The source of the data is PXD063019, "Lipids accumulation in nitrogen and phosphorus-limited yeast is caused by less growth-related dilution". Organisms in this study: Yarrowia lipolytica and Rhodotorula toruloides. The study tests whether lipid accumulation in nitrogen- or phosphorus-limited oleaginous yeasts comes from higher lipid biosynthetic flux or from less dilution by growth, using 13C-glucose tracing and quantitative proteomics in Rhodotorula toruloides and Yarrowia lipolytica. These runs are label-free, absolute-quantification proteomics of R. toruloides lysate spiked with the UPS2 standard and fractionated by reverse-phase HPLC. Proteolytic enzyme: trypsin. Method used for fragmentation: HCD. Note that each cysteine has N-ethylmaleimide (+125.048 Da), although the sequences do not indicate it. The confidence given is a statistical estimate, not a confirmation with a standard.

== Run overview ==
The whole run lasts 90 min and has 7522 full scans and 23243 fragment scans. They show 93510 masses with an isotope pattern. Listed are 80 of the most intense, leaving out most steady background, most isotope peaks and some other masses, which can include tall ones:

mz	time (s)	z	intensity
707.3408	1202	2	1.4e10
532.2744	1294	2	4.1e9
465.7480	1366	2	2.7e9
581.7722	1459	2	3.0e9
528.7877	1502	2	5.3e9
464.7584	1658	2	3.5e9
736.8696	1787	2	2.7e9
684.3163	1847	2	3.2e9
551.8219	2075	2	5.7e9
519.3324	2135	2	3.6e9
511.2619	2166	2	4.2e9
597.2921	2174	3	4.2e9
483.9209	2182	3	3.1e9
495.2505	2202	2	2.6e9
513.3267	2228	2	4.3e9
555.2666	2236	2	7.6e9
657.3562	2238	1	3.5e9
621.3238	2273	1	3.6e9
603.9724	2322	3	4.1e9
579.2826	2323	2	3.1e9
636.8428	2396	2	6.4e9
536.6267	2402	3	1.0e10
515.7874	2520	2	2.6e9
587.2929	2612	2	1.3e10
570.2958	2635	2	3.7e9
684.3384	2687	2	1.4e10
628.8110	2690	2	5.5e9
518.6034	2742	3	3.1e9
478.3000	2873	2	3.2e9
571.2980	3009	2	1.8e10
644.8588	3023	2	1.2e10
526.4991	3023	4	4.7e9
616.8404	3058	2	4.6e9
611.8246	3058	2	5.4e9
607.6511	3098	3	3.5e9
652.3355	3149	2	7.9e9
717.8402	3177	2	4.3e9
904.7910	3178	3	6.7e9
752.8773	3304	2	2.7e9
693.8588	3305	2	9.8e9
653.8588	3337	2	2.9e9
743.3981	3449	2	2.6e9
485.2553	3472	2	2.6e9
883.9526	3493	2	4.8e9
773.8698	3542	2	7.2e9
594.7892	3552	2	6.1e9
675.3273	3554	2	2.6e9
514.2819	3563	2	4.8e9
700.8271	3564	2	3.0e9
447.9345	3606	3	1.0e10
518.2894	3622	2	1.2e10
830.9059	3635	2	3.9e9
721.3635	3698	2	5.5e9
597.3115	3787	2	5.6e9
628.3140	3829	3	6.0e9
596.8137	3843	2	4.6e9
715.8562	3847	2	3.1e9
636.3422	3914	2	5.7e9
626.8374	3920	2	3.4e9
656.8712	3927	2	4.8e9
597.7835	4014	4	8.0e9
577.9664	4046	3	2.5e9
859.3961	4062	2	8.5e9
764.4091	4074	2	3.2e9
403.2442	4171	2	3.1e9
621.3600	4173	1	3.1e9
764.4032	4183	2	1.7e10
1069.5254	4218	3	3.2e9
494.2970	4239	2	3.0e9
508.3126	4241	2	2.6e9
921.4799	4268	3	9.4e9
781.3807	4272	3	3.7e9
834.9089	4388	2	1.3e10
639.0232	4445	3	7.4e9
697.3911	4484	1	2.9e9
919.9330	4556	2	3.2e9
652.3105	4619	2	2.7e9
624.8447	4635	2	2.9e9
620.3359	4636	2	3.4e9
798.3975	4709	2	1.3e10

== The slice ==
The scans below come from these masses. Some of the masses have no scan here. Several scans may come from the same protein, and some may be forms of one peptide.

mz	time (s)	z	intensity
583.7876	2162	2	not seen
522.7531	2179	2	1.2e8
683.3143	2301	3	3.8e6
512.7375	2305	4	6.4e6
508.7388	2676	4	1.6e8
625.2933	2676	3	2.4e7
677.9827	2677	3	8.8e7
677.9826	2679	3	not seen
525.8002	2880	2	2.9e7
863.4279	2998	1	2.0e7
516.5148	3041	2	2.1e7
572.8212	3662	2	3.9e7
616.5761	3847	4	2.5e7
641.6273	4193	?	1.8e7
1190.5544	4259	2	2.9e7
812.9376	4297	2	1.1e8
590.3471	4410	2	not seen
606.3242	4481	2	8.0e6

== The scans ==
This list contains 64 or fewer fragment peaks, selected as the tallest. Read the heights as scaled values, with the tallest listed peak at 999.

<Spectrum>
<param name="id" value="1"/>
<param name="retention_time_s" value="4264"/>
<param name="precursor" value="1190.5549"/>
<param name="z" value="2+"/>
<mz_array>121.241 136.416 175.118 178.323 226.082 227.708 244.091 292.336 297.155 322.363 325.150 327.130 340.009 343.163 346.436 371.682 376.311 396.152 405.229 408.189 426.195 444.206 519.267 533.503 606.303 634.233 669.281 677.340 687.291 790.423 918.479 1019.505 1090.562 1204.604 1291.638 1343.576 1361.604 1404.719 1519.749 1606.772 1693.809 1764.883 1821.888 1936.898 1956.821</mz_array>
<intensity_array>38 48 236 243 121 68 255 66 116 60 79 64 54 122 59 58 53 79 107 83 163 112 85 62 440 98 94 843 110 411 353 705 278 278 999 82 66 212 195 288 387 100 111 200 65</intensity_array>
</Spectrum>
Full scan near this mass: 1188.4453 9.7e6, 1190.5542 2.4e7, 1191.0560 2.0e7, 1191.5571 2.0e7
Top hit: ENVTDGASSDISNATQIASNMVR
Match confidence: very strong, 99%
Alternative assignments: -
Peak assignments:
175.118,y1
226.082,b2-H2O
244.091,b2
325.150,b3-H2O
343.163,b3
405.229,y3
426.195,b4-H2O
444.206,b4
519.267,y4
606.303,y5
669.281,b7-H2O
677.340,y6
687.291,b7
790.423,y7
918.479,y8
1090.562,y10
1204.604,y11
1291.638,y12
1343.576,b14-H2O
1404.719,y13
1519.749,y14
1606.772,y15
1693.809,y16
1821.888,y18
1936.898,y19

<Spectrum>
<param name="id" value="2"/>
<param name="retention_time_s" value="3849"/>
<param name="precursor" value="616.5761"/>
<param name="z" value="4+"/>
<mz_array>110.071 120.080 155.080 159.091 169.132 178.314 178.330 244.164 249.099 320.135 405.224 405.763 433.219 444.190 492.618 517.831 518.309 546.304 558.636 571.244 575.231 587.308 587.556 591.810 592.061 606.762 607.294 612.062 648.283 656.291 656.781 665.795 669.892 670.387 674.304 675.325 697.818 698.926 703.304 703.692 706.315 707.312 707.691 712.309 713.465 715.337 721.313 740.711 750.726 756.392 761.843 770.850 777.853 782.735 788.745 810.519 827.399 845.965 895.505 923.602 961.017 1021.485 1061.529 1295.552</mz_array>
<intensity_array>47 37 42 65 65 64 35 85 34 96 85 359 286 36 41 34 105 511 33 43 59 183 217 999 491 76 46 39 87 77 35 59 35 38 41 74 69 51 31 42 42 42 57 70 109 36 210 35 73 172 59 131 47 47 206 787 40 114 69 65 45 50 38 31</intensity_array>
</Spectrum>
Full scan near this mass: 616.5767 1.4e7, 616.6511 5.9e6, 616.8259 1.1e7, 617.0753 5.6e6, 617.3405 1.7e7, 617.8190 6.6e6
Top hit: VPGTGMMVTNHDATQLPSLRLPK
Match confidence: very strong, 99%
Alternative assignments: -
Peak assignments:
110.071,imm(H)
169.132,a2
244.164,y2
405.763,y7 2+
444.190,internal PGTGM
492.618,y13 3+
517.831,y9-NH3 2+
575.231,internal PGTGMM
591.810,y22 4+
592.061,y22 4+ isotope
656.291,b13 2+
669.892,y12 2+
674.304,b7
697.818,b14-H2O 2+
703.692,y19 3+
713.465,y6
740.711,b21 3+
756.392,y21 3+
761.843,b15-H2O 2+
770.850,b15 2+
788.745,y22 3+
810.519,y7
827.399,b16 2+
845.965,y15 2+
895.505,y16 2+
923.602,y8
961.017,y17 2+

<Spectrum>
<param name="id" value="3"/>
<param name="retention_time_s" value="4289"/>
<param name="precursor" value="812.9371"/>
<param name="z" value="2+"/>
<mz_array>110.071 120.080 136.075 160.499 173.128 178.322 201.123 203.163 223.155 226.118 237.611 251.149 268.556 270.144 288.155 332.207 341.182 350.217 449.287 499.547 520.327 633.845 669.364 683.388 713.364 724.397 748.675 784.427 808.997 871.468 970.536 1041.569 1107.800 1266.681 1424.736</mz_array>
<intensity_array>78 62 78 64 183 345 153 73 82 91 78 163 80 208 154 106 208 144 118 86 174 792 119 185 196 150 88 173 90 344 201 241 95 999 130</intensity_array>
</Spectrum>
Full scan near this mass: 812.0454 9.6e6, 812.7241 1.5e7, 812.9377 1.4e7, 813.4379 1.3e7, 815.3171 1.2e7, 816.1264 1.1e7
Top hit: SISAPQAVFLTTAYR
Match confidence: very strong, 99%
Alternative assignments: -
Peak assignments:
120.080,imm(F)
136.075,imm(Y)
173.128,a2
201.123,b2
226.118,internal PQ
270.144,b3-H2O
288.155,b3
341.182,b4-H2O
633.845,y11 2+
669.364,y12 2+
724.397,y6
871.468,y7
970.536,y8
1041.569,y9
1266.681,y11

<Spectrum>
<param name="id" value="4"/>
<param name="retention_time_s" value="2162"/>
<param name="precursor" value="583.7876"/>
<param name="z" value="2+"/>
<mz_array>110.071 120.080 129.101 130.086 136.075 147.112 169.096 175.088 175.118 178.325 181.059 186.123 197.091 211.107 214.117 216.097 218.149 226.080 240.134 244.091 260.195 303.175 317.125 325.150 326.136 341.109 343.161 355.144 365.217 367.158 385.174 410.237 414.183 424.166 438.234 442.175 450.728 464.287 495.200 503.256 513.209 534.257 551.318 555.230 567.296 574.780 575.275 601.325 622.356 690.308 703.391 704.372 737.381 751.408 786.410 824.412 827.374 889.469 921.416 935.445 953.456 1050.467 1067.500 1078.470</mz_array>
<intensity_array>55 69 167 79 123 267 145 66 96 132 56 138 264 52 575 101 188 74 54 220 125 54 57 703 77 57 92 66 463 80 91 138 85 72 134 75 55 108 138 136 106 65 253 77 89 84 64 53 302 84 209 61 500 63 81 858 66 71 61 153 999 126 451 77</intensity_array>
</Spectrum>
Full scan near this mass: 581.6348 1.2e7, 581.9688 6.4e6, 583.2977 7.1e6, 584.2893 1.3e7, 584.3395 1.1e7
Top hit: VNESDASVFAK
Match confidence: very strong, 99%
Alternative assignments: -
Peak assignments:
120.080,imm(F)
129.101,y1-H2O
130.086,y1-NH3
147.112,y1
186.123,a2
197.091,b2-NH3
214.117,b2
216.097,internal NE-CO
218.149,y2
226.080,internal NE-H2O
244.091,internal NE
325.150,b3-H2O
326.136,b3-NH3
343.161,b3
365.217,y3
464.287,y4
534.257,y10 2+
551.318,y5
574.780,precursor-H2O 2+
575.275,precursor-NH3 2+
622.356,y6
737.381,y7
824.412,y8
935.445,y9-H2O
953.456,y9
1050.467,y10-NH3
1067.500,y10

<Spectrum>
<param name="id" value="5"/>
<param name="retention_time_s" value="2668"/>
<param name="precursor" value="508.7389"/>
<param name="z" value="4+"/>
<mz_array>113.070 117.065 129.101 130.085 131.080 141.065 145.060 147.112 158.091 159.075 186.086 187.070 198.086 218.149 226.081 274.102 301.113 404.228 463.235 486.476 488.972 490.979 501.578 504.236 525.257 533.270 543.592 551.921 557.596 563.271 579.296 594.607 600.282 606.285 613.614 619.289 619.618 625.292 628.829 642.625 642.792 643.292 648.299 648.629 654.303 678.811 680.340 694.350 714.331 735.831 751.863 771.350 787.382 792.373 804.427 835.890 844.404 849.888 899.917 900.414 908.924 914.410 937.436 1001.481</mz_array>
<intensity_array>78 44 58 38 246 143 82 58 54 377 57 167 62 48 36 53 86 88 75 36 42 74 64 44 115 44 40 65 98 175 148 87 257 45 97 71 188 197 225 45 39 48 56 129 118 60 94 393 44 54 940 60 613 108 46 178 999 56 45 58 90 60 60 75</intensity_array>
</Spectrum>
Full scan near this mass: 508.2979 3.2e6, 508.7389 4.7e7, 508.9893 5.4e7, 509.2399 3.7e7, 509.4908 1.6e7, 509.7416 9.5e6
Top hit: ASGENADMVRPSHFEWAK
Match confidence: very strong, 99%
Alternative assignments: -
Peak assignments:
117.065,internal SG-CO
129.101,y1-H2O
130.085,y1-NH3
131.080,a2
141.065,b2-H2O
145.060,internal SG
147.112,y1
158.091,internal NA-CO
159.075,b2
186.086,internal NA
187.070,internal GE
198.086,b3-H2O
218.149,y2
274.102,internal SGE
301.113,internal GEN
404.228,y3
463.235,y11 3+
490.979,y17 4+
501.578,y12 3+
504.236,precursor-H2O 4+
525.257,y13 3+
533.270,y4
563.271,y14 3+
579.296,y9 2+
606.285,y15 3+
625.292,y16 3+
628.829,y10 2+
654.303,y17 3+
680.340,y5
694.350,y11 2+
751.863,y12 2+
787.382,y13 2+
835.890,y14-NH3 2+
844.404,y14 2+
899.917,y15-H2O 2+
900.414,y15-NH3 2+
908.924,y15 2+
937.436,y16 2+
1001.481,y8

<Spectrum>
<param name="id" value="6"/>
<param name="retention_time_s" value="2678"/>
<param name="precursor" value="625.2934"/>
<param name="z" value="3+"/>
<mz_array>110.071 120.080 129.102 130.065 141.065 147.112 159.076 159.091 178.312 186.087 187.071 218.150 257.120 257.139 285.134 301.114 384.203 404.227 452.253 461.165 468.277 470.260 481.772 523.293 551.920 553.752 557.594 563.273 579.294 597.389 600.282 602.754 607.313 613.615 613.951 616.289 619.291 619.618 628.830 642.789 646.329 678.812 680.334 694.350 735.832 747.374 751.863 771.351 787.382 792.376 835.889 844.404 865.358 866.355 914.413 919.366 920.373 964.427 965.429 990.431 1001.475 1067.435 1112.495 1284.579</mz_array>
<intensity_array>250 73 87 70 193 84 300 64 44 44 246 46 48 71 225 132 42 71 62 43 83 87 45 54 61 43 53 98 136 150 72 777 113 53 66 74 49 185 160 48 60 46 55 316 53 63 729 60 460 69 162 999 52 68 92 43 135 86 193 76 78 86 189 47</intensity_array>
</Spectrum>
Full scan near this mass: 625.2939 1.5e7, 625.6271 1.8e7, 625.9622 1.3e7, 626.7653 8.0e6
Against scan 5, this peptide measures about 158.07 Da lighter. The two peak together, so the shorter may have broken off the longer in the ion source. Shared peaks include scan 5's y8, y9 2+, y10 2+, y11 2+, y12 2+, y13 2+, y14 2+ and y14 3+.
Top hit: GENADMVRPSHFEWAK
Match confidence: very strong, 99%
Alternative assignments: -
Peak assignments:
110.071,imm(H)
120.080,imm(F)
129.102,y1-H2O
147.112,y1
159.076,a2
159.091,imm(W)
186.087,internal NA
187.071,b2
218.150,y2
257.139,internal HF-CO
285.134,internal HF
301.114,b3
404.227,y3
563.273,y14 3+
579.294,y9 2+
619.291,precursor-H2O 3+
619.618,precursor-NH3 3+
628.830,y10 2+
680.334,y5
694.350,y11 2+
735.832,b13 2+
751.863,y12 2+
787.382,y13 2+
835.889,y14-NH3 2+
844.404,y14 2+
1001.475,y8

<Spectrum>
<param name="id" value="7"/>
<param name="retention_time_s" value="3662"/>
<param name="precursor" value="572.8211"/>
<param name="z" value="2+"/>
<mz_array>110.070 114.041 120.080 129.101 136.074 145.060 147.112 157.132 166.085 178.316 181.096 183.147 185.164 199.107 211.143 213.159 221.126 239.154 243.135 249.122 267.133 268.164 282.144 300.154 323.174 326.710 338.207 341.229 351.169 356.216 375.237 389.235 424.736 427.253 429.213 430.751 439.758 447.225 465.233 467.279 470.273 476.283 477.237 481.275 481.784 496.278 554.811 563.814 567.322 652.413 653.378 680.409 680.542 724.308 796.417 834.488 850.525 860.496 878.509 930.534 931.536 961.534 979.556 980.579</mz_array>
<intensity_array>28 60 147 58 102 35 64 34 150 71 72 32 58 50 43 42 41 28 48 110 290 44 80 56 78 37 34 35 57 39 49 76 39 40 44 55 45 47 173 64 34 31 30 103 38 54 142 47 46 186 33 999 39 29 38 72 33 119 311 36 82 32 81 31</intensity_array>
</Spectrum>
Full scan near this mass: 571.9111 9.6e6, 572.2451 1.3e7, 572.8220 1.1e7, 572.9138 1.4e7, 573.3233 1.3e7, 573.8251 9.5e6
Top hit: ALREPLPTTF
Match confidence: very strong, 99%
Alternative assignments: -
Peak assignments:
120.080,imm(F)
157.132,a2
166.085,y1
181.096,internal PT-H2O
183.147,internal PL-CO
199.107,internal PT
211.143,internal PL
249.122,y2-H2O
267.133,y2
282.144,internal PTT-H2O
300.154,internal PTT
341.229,b3
389.235,b7 2+
430.751,b8-H2O 2+
439.758,b8 2+
447.225,y4-H2O
465.233,y4
470.273,b4
481.275,b9-H2O 2+
563.814,precursor-H2O 2+
567.322,b5
652.413,a6
680.409,b6
860.496,b8-H2O
878.509,b8
961.534,b9-H2O
979.556,b9

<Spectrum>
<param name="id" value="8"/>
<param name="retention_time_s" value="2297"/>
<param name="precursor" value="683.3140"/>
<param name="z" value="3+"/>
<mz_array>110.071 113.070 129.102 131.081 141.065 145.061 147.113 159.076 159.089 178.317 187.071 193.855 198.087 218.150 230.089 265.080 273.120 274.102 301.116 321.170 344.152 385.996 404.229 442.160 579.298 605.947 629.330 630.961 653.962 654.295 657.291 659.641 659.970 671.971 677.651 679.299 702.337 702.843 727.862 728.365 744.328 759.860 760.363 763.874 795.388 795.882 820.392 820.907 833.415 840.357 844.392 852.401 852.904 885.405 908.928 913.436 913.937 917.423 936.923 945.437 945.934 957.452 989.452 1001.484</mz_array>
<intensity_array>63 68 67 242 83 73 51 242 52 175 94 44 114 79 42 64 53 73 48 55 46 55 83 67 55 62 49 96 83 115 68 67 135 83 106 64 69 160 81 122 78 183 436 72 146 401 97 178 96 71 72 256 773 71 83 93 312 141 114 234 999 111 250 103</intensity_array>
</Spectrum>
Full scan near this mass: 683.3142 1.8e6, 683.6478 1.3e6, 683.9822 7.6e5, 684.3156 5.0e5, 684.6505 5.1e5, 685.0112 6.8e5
Relative to scan 5, this peptide measures about 15.99 Da heavier. Recurring here: that scan's b2, y1, y2, y3, y8 and y9 2+. Shifted by that mass, divided by the ion's charge: scan 5's y12 2+ to 759.860, y14 2+ to 852.401, y16 2+ to 945.437.
Top hit: ASGENADM[Oxidation]VRPSHFEWAK
Match confidence: very strong, 99%
Alternative assignments: -
Peak assignments:
110.071,imm(H)
129.102,y1-H2O
131.081,a2
141.065,b2-H2O
147.113,y1
159.076,b2
159.089,imm(W)
198.087,b3-H2O
218.150,y2
274.102,internal SGE
301.116,internal GEN
404.229,y3
442.160,b5-NH3
579.298,y9 2+
727.862,y12-CH4SO 2+
728.365,y12-CH4SO 2+ isotope
759.860,y12 2+
852.401,y14 2+
913.436,y16-CH4SO 2+
936.923,y16-NH3 2+
945.437,y16 2+
1001.484,y8

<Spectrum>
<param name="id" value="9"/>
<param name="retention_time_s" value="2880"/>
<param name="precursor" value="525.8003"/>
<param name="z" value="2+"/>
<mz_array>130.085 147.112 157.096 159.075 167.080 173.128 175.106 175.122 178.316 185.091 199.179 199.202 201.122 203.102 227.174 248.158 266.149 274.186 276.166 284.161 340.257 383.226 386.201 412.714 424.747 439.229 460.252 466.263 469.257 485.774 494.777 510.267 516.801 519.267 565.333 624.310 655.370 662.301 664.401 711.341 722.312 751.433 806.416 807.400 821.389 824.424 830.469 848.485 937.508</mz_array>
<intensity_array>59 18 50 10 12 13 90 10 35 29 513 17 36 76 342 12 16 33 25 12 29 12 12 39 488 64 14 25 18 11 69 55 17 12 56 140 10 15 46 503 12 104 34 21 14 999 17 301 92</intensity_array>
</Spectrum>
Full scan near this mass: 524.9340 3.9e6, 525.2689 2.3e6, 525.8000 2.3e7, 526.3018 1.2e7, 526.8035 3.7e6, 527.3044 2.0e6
Top hit: LLLSNAYTR
Match confidence: very strong, 99%
Alternative assignments: -
Peak assignments:
173.128,internal LS-CO
199.179,a2
201.122,internal LS
227.174,b2
276.166,y2
340.257,b3
386.201,internal LSNA
412.714,y7 2+
439.229,y3
460.252,y8-H2O 2+
469.257,y8 2+
510.267,y4
516.801,precursor-H2O 2+
624.310,y5
711.341,y6
806.416,y7-H2O
807.400,y7-NH3
824.424,y7
937.508,y8

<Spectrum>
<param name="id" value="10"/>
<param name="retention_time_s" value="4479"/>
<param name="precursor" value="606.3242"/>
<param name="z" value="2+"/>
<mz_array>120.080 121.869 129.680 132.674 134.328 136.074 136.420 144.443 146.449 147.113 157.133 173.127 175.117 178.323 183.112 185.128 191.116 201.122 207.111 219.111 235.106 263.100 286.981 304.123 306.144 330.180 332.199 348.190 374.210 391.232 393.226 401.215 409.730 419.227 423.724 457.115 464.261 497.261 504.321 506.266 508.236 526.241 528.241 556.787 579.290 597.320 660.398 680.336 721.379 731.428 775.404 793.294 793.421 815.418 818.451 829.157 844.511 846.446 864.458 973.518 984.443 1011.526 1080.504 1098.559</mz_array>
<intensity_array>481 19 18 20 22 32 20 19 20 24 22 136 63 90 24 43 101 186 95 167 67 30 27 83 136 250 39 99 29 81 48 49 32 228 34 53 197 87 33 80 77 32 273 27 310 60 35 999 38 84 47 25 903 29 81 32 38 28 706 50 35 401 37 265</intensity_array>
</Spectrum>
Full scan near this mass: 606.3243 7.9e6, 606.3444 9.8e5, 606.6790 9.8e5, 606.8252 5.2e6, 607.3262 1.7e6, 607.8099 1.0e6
Top hit: LSFALTDAAFR
Match confidence: very strong, 99%
Alternative assignments: -
Peak assignments:
120.080,imm(F)
157.133,internal AL-CO
173.127,a2
175.117,y1
183.112,b2-H2O
185.128,internal AL
191.116,internal FA-CO
201.122,b2
207.111,internal SF-CO
219.111,internal FA
235.106,internal SF
306.144,internal SFA
330.180,b3-H2O
332.199,internal FAL
348.190,b3
391.232,a4
393.226,y3
401.215,b4-H2O
419.227,b4
423.724,y8-H2O 2+
464.261,y4
497.261,y9-H2O 2+
506.266,y9 2+
579.290,y5
597.320,precursor-H2O 2+
680.336,y6
775.404,y7-H2O
793.421,y7
846.446,y8-H2O
864.458,y8
1011.526,y9
1098.559,y10

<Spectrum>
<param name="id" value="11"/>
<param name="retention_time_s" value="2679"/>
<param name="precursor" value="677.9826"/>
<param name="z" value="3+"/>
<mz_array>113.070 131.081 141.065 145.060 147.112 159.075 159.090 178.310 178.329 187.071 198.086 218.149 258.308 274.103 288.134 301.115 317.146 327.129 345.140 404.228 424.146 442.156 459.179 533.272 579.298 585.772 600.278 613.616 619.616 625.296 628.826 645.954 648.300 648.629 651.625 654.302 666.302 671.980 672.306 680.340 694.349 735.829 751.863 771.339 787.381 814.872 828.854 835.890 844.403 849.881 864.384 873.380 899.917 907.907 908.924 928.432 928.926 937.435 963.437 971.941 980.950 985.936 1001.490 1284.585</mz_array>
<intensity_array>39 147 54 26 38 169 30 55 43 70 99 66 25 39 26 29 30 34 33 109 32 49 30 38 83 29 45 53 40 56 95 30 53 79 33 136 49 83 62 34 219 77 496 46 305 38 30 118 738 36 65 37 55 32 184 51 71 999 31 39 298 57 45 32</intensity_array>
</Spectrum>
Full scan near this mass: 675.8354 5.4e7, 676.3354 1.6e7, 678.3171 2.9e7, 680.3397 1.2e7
The same neutral mass as scan 5, in a different charge state and at about the same time. The peaks in common include scan 5's y11 2+, y12 2+, y13 2+, y14 2+, y15 2+, y16 2+, y16 3+ and y17 3+.
Top hit: ASGENADMVRPSHFEWAK
Match confidence: very strong, 99%
Alternative assignments: -
Peak assignments:
131.081,a2
141.065,b2-H2O
145.060,internal SG
147.112,y1
159.075,b2
159.090,imm(W)
187.071,internal GE
198.086,b3-H2O
218.149,y2
274.103,internal SGE
301.115,internal GEN
317.146,a4
327.129,b4-H2O
345.140,b4
404.228,y3
442.156,b5-NH3
459.179,b5
533.272,y4
579.298,y9 2+
625.296,y16 3+
628.826,y10 2+
654.302,y17 3+
671.980,precursor-H2O 3+
672.306,precursor-NH3 3+
680.340,y5
694.349,y11 2+
751.863,y12 2+
787.381,y13 2+
835.890,y14-NH3 2+
844.403,y14 2+
899.917,y15-H2O 2+
908.924,y15 2+
928.432,y16-H2O 2+
928.926,y16-NH3 2+
937.435,y16 2+
971.941,y17-H2O 2+
980.950,y17 2+
1001.490,y8

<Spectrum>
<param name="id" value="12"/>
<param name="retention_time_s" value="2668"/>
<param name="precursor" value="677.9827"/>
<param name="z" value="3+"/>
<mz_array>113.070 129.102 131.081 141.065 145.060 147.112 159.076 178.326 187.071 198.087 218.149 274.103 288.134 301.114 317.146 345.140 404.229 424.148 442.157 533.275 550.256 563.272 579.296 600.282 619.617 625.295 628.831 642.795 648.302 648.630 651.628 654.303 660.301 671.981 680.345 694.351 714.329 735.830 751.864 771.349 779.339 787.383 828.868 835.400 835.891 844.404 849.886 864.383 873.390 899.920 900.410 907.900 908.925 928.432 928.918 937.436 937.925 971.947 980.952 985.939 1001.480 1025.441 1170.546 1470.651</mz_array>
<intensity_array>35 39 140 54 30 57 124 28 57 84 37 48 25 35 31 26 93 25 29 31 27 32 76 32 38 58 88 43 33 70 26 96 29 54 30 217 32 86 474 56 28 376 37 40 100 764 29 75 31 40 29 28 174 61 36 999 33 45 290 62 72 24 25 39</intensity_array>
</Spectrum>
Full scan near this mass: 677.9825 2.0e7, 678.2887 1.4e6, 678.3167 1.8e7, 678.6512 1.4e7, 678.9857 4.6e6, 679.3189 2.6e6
Same neutral mass as scan 5, at another charge and at about the same time. The peaks in common include that scan's y11 2+, y12 2+, y13 2+, y14 2+, y15 2+, y16 2+, y16 3+ and y17 3+.
Top hit: ASGENADMVRPSHFEWAK
Match confidence: very strong, 99%
Alternative assignments: -
Peak assignments:
129.102,y1-H2O
131.081,a2
141.065,b2-H2O
145.060,internal SG
147.112,y1
159.076,b2
187.071,internal GE
198.087,b3-H2O
218.149,y2
274.103,internal SGE
301.114,internal GEN
317.146,a4
345.140,b4
404.229,y3
442.157,b5-NH3
533.275,y4
579.296,y9 2+
625.295,y16 3+
628.831,y10 2+
654.303,y17 3+
671.981,precursor-H2O 3+
680.345,y5
694.351,y11 2+
751.864,y12 2+
787.383,y13 2+
835.400,y14-H2O 2+
835.891,y14-NH3 2+
844.404,y14 2+
899.920,y15-H2O 2+
900.410,y15-NH3 2+
907.900,b16 2+
908.925,y15 2+
928.432,y16-H2O 2+
928.918,y16-NH3 2+
937.436,y16 2+
971.947,y17-H2O 2+
980.952,y17 2+
1001.480,y8

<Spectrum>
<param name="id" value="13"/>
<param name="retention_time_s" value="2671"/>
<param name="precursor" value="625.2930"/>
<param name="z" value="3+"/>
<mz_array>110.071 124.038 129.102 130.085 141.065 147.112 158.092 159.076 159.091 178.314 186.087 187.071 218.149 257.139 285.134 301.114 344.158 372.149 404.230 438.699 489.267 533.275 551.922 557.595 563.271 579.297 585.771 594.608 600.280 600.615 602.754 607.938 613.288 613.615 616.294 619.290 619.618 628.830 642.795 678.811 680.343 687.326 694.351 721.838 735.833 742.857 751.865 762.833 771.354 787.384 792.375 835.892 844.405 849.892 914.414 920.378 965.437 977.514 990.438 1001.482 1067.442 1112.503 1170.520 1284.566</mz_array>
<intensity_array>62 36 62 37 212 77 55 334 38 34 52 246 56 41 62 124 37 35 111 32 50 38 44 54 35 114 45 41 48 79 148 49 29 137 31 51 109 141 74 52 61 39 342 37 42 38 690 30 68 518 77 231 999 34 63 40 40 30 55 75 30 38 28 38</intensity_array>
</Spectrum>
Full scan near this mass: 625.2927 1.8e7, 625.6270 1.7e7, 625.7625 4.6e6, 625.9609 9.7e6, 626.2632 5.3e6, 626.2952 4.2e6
Same precursor as scan 6 and at about the same time. Shared peaks include scan 6's y8, y9 2+, y10 2+, y11 2+, y12 2+, y13 2+, y14 2+ and y14 3+.
Top hit: GENADMVRPSHFEWAK
Match confidence: very strong, 99%
Alternative assignments: -
Peak assignments:
110.071,imm(H)
129.102,y1-H2O
130.085,y1-NH3
147.112,y1
158.092,internal NA-CO
159.076,a2
159.091,imm(W)
186.087,internal NA
187.071,b2
218.149,y2
257.139,internal HF-CO
285.134,internal HF
301.114,b3
344.158,a4
372.149,b4
404.230,y3
533.275,y4
563.271,y14 3+
579.297,y9 2+
619.290,precursor-H2O 3+
619.618,precursor-NH3 3+
628.830,y10 2+
680.343,y5
694.351,y11 2+
735.833,b13 2+
742.857,y12-H2O 2+
751.865,y12 2+
787.384,y13 2+
835.892,y14-NH3 2+
844.405,y14 2+
1001.482,y8

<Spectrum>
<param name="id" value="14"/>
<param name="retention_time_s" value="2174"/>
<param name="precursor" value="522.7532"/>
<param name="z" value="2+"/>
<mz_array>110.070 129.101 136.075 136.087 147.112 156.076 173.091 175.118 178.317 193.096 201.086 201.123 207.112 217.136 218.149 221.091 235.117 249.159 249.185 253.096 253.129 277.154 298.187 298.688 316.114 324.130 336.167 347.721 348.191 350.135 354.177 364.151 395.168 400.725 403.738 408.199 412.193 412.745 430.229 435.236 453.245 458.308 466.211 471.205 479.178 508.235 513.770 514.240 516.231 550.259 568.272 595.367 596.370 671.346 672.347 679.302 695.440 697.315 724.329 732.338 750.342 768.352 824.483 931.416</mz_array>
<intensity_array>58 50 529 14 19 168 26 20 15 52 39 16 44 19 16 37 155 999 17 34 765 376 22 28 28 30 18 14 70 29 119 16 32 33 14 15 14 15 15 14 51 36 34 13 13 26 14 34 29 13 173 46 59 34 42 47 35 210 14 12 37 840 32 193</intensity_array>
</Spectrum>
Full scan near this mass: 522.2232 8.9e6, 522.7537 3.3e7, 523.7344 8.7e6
Top hit: LYAEDVTPH
Match confidence: very strong, 99%
Alternative assignments: -
Peak assignments:
110.070,imm(H)
136.075,imm(Y)
156.076,y1
173.091,internal AE-CO
201.086,internal AE
201.123,internal VT
235.117,y2-H2O
249.159,a2
253.129,y2
277.154,b2
316.114,internal AED
336.167,y3-H2O
348.191,b3
354.177,y3
364.151,internal YAE
435.236,y4-H2O
453.245,y4
466.211,y8 2+
479.178,internal YAED
514.240,precursor-NH3 2+
550.259,y5-H2O
568.272,y5
679.302,y6-H2O
697.315,y6
750.342,y7-H2O
768.352,y7
931.416,y8

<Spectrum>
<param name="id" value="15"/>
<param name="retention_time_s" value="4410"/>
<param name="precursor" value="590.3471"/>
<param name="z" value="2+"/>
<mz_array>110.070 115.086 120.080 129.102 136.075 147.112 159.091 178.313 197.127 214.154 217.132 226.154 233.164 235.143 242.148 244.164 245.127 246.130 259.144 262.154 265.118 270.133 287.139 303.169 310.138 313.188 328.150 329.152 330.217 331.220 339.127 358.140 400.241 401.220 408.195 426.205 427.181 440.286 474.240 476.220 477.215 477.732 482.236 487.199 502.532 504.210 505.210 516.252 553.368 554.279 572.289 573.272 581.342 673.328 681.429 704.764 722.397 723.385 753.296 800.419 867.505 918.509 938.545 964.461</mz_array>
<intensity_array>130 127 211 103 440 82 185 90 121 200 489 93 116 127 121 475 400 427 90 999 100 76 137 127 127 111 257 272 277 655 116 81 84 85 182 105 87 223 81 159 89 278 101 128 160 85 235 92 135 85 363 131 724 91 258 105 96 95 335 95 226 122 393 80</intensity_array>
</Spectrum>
Top hit: QLAWQLPVPK
Match confidence: very strong, 99%
Alternative assignments: -
Peak assignments:
129.102,y1-H2O
147.112,y1
159.091,imm(W)
214.154,a2
226.154,y2-H2O
242.148,b2
244.164,y2
313.188,b3
440.286,y4
482.236,b4-NH3
553.368,y5
581.342,precursor-H2O 2+
681.429,y6
722.397,b6-H2O
723.385,b6-NH3
867.505,y7
918.509,b8-H2O
938.545,y8

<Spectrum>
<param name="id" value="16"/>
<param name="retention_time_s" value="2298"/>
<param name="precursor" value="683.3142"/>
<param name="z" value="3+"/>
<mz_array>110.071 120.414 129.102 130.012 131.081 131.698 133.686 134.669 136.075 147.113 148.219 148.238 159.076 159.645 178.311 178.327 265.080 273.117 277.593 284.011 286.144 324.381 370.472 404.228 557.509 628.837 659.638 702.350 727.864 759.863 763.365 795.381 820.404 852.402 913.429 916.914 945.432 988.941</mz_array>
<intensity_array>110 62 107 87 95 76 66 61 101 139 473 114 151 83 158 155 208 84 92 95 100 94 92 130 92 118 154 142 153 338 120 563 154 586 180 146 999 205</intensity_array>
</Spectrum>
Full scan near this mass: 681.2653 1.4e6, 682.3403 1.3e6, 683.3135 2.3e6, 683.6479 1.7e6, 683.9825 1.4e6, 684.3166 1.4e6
The same precursor as scan 8 and at about the same time. Recurring here: that scan's b2, y1, y3, y12 2+, y14 2+ and y16 2+.
Top hit: ASGENADM[Oxidation]VRPSHFEWAK
Match confidence: very strong, 99%
Alternative assignments: -
Peak assignments:
110.071,imm(H)
129.102,y1-H2O
131.081,a2
147.113,y1
159.076,b2
404.228,y3
628.837,y10 2+
659.638,y17 3+
702.350,y11 2+
727.864,y12-CH4SO 2+
759.863,y12 2+
795.381,y13 2+
820.404,y14-CH4SO 2+
852.402,y14 2+
913.429,y16-CH4SO 2+
916.914,y15 2+
945.432,y16 2+
988.941,y17 2+

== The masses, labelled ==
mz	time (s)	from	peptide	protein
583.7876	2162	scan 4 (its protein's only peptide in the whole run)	VNESDASVFAK	Peptidase M50B-like-domain containing protein (A0A0K3CJE6) (rests on one peptide)
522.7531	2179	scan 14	LYAEDVTPH	BY PROTMAP: gi|647394435|emb|CDR35664.1| RHTO0S01e04368g1_1 [Rhodosporidium toruloides] (A0A0K3CQJ6)
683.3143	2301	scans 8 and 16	ASGENADM[Oxidation]VRPSHFEWAK	BY PROTMAP: gi|472587738|gb|EMS25234.1| ATP-dependent metalloendopeptidase [Rhodosporidium toruloides NP11] gi|647398798|emb|CDR43032.1| RHTO0S07e06942g1_1 [Rhodosporidium toruloides] (A0A0K3CH93)
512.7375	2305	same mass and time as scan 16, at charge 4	ASGENADM[Oxidation]VRPSHFEWAK	BY PROTMAP: gi|472587738|gb|EMS25234.1| ATP-dependent metalloendopeptidase [Rhodosporidium toruloides NP11] gi|647398798|emb|CDR43032.1| RHTO0S07e06942g1_1 [Rhodosporidium toruloides] (A0A0K3CH93)
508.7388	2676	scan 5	ASGENADMVRPSHFEWAK	BY PROTMAP: gi|472587738|gb|EMS25234.1| ATP-dependent metalloendopeptidase [Rhodosporidium toruloides NP11] gi|647398798|emb|CDR43032.1| RHTO0S07e06942g1_1 [Rhodosporidium toruloides] (A0A0K3CH93)
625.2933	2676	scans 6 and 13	GENADMVRPSHFEWAK	BY PROTMAP: gi|472587738|gb|EMS25234.1| ATP-dependent metalloendopeptidase [Rhodosporidium toruloides NP11] gi|647398798|emb|CDR43032.1| RHTO0S07e06942g1_1 [Rhodosporidium toruloides] (A0A0K3CH93)
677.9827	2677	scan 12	ASGENADMVRPSHFEWAK	BY PROTMAP: gi|472587738|gb|EMS25234.1| ATP-dependent metalloendopeptidase [Rhodosporidium toruloides NP11] gi|647398798|emb|CDR43032.1| RHTO0S07e06942g1_1 [Rhodosporidium toruloides] (A0A0K3CH93)
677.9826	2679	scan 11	ASGENADMVRPSHFEWAK	BY PROTMAP: gi|472587738|gb|EMS25234.1| ATP-dependent metalloendopeptidase [Rhodosporidium toruloides NP11] gi|647398798|emb|CDR43032.1| RHTO0S07e06942g1_1 [Rhodosporidium toruloides] (A0A0K3CH93)
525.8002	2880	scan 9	LLLSNAYTR	BY PROTMAP: gi|647394435|emb|CDR35664.1| RHTO0S01e04368g1_1 [Rhodosporidium toruloides] (A0A0K3CQJ6)
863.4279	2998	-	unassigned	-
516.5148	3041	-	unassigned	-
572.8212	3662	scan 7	ALREPLPTTF	BY PROTMAP: gi|647394435|emb|CDR35664.1| RHTO0S01e04368g1_1 [Rhodosporidium toruloides] (A0A0K3CQJ6)
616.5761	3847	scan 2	VPGTGMMVTNHDATQLPSLRLPK	BY PROTMAP: gi|647394435|emb|CDR35664.1| RHTO0S01e04368g1_1 [Rhodosporidium toruloides] (A0A0K3CQJ6)
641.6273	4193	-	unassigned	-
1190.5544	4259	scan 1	ENVTDGASSDISNATQIASNMVR	BY PROTMAP: gi|472587738|gb|EMS25234.1| ATP-dependent metalloendopeptidase [Rhodosporidium toruloides NP11] gi|647398798|emb|CDR43032.1| RHTO0S07e06942g1_1 [Rhodosporidium toruloides] (A0A0K3CH93)
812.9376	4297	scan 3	SISAPQAVFLTTAYR	1-phosphatidylinositol 4-kinase (A0A0K3CFU3)
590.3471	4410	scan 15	QLAWQLPVPK	BY PROTMAP: gi|647394435|emb|CDR35664.1| RHTO0S01e04368g1_1 [Rhodosporidium toruloides] (A0A0K3CQJ6)
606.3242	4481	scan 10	LSFALTDAAFR	1-phosphatidylinositol 4-kinase (A0A0K3CFU3)

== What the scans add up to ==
- Scans 1, 5, 6, 8, 11, 12, 13 and 16: 3 peptides of BY PROTMAP: gi|472587738|gb|EMS25234.1| ATP-dependent metalloendopeptidase [Rhodosporidium toruloides NP11] gi|647398798|emb|CDR43032.1| RHTO0S07e06942g1_1 [Rhodosporidium toruloides] (FGENESH: predicted gene_7.218, A0A0K3CH93). These scans cover residues 576-593 and 687-709 of its 798 residues.
- Scans 2, 7, 9, 14 and 15: 5 peptides of BY PROTMAP: gi|647394435|emb|CDR35664.1| RHTO0S01e04368g1_1 [Rhodosporidium toruloides] (FGENESH: predicted gene_10.164, A0A0K3CQJ6). These scans cover residues 57-66, 112-121, 227-249, 633-641 and 770-778 of its 839 residues.
- Scans 3 and 10: 2 peptides of 1-phosphatidylinositol 4-kinase (FGENESH: predicted gene_7.54, A0A0K3CFU3). These scans cover residues 124-134 and 735-749 of its 1907 residues.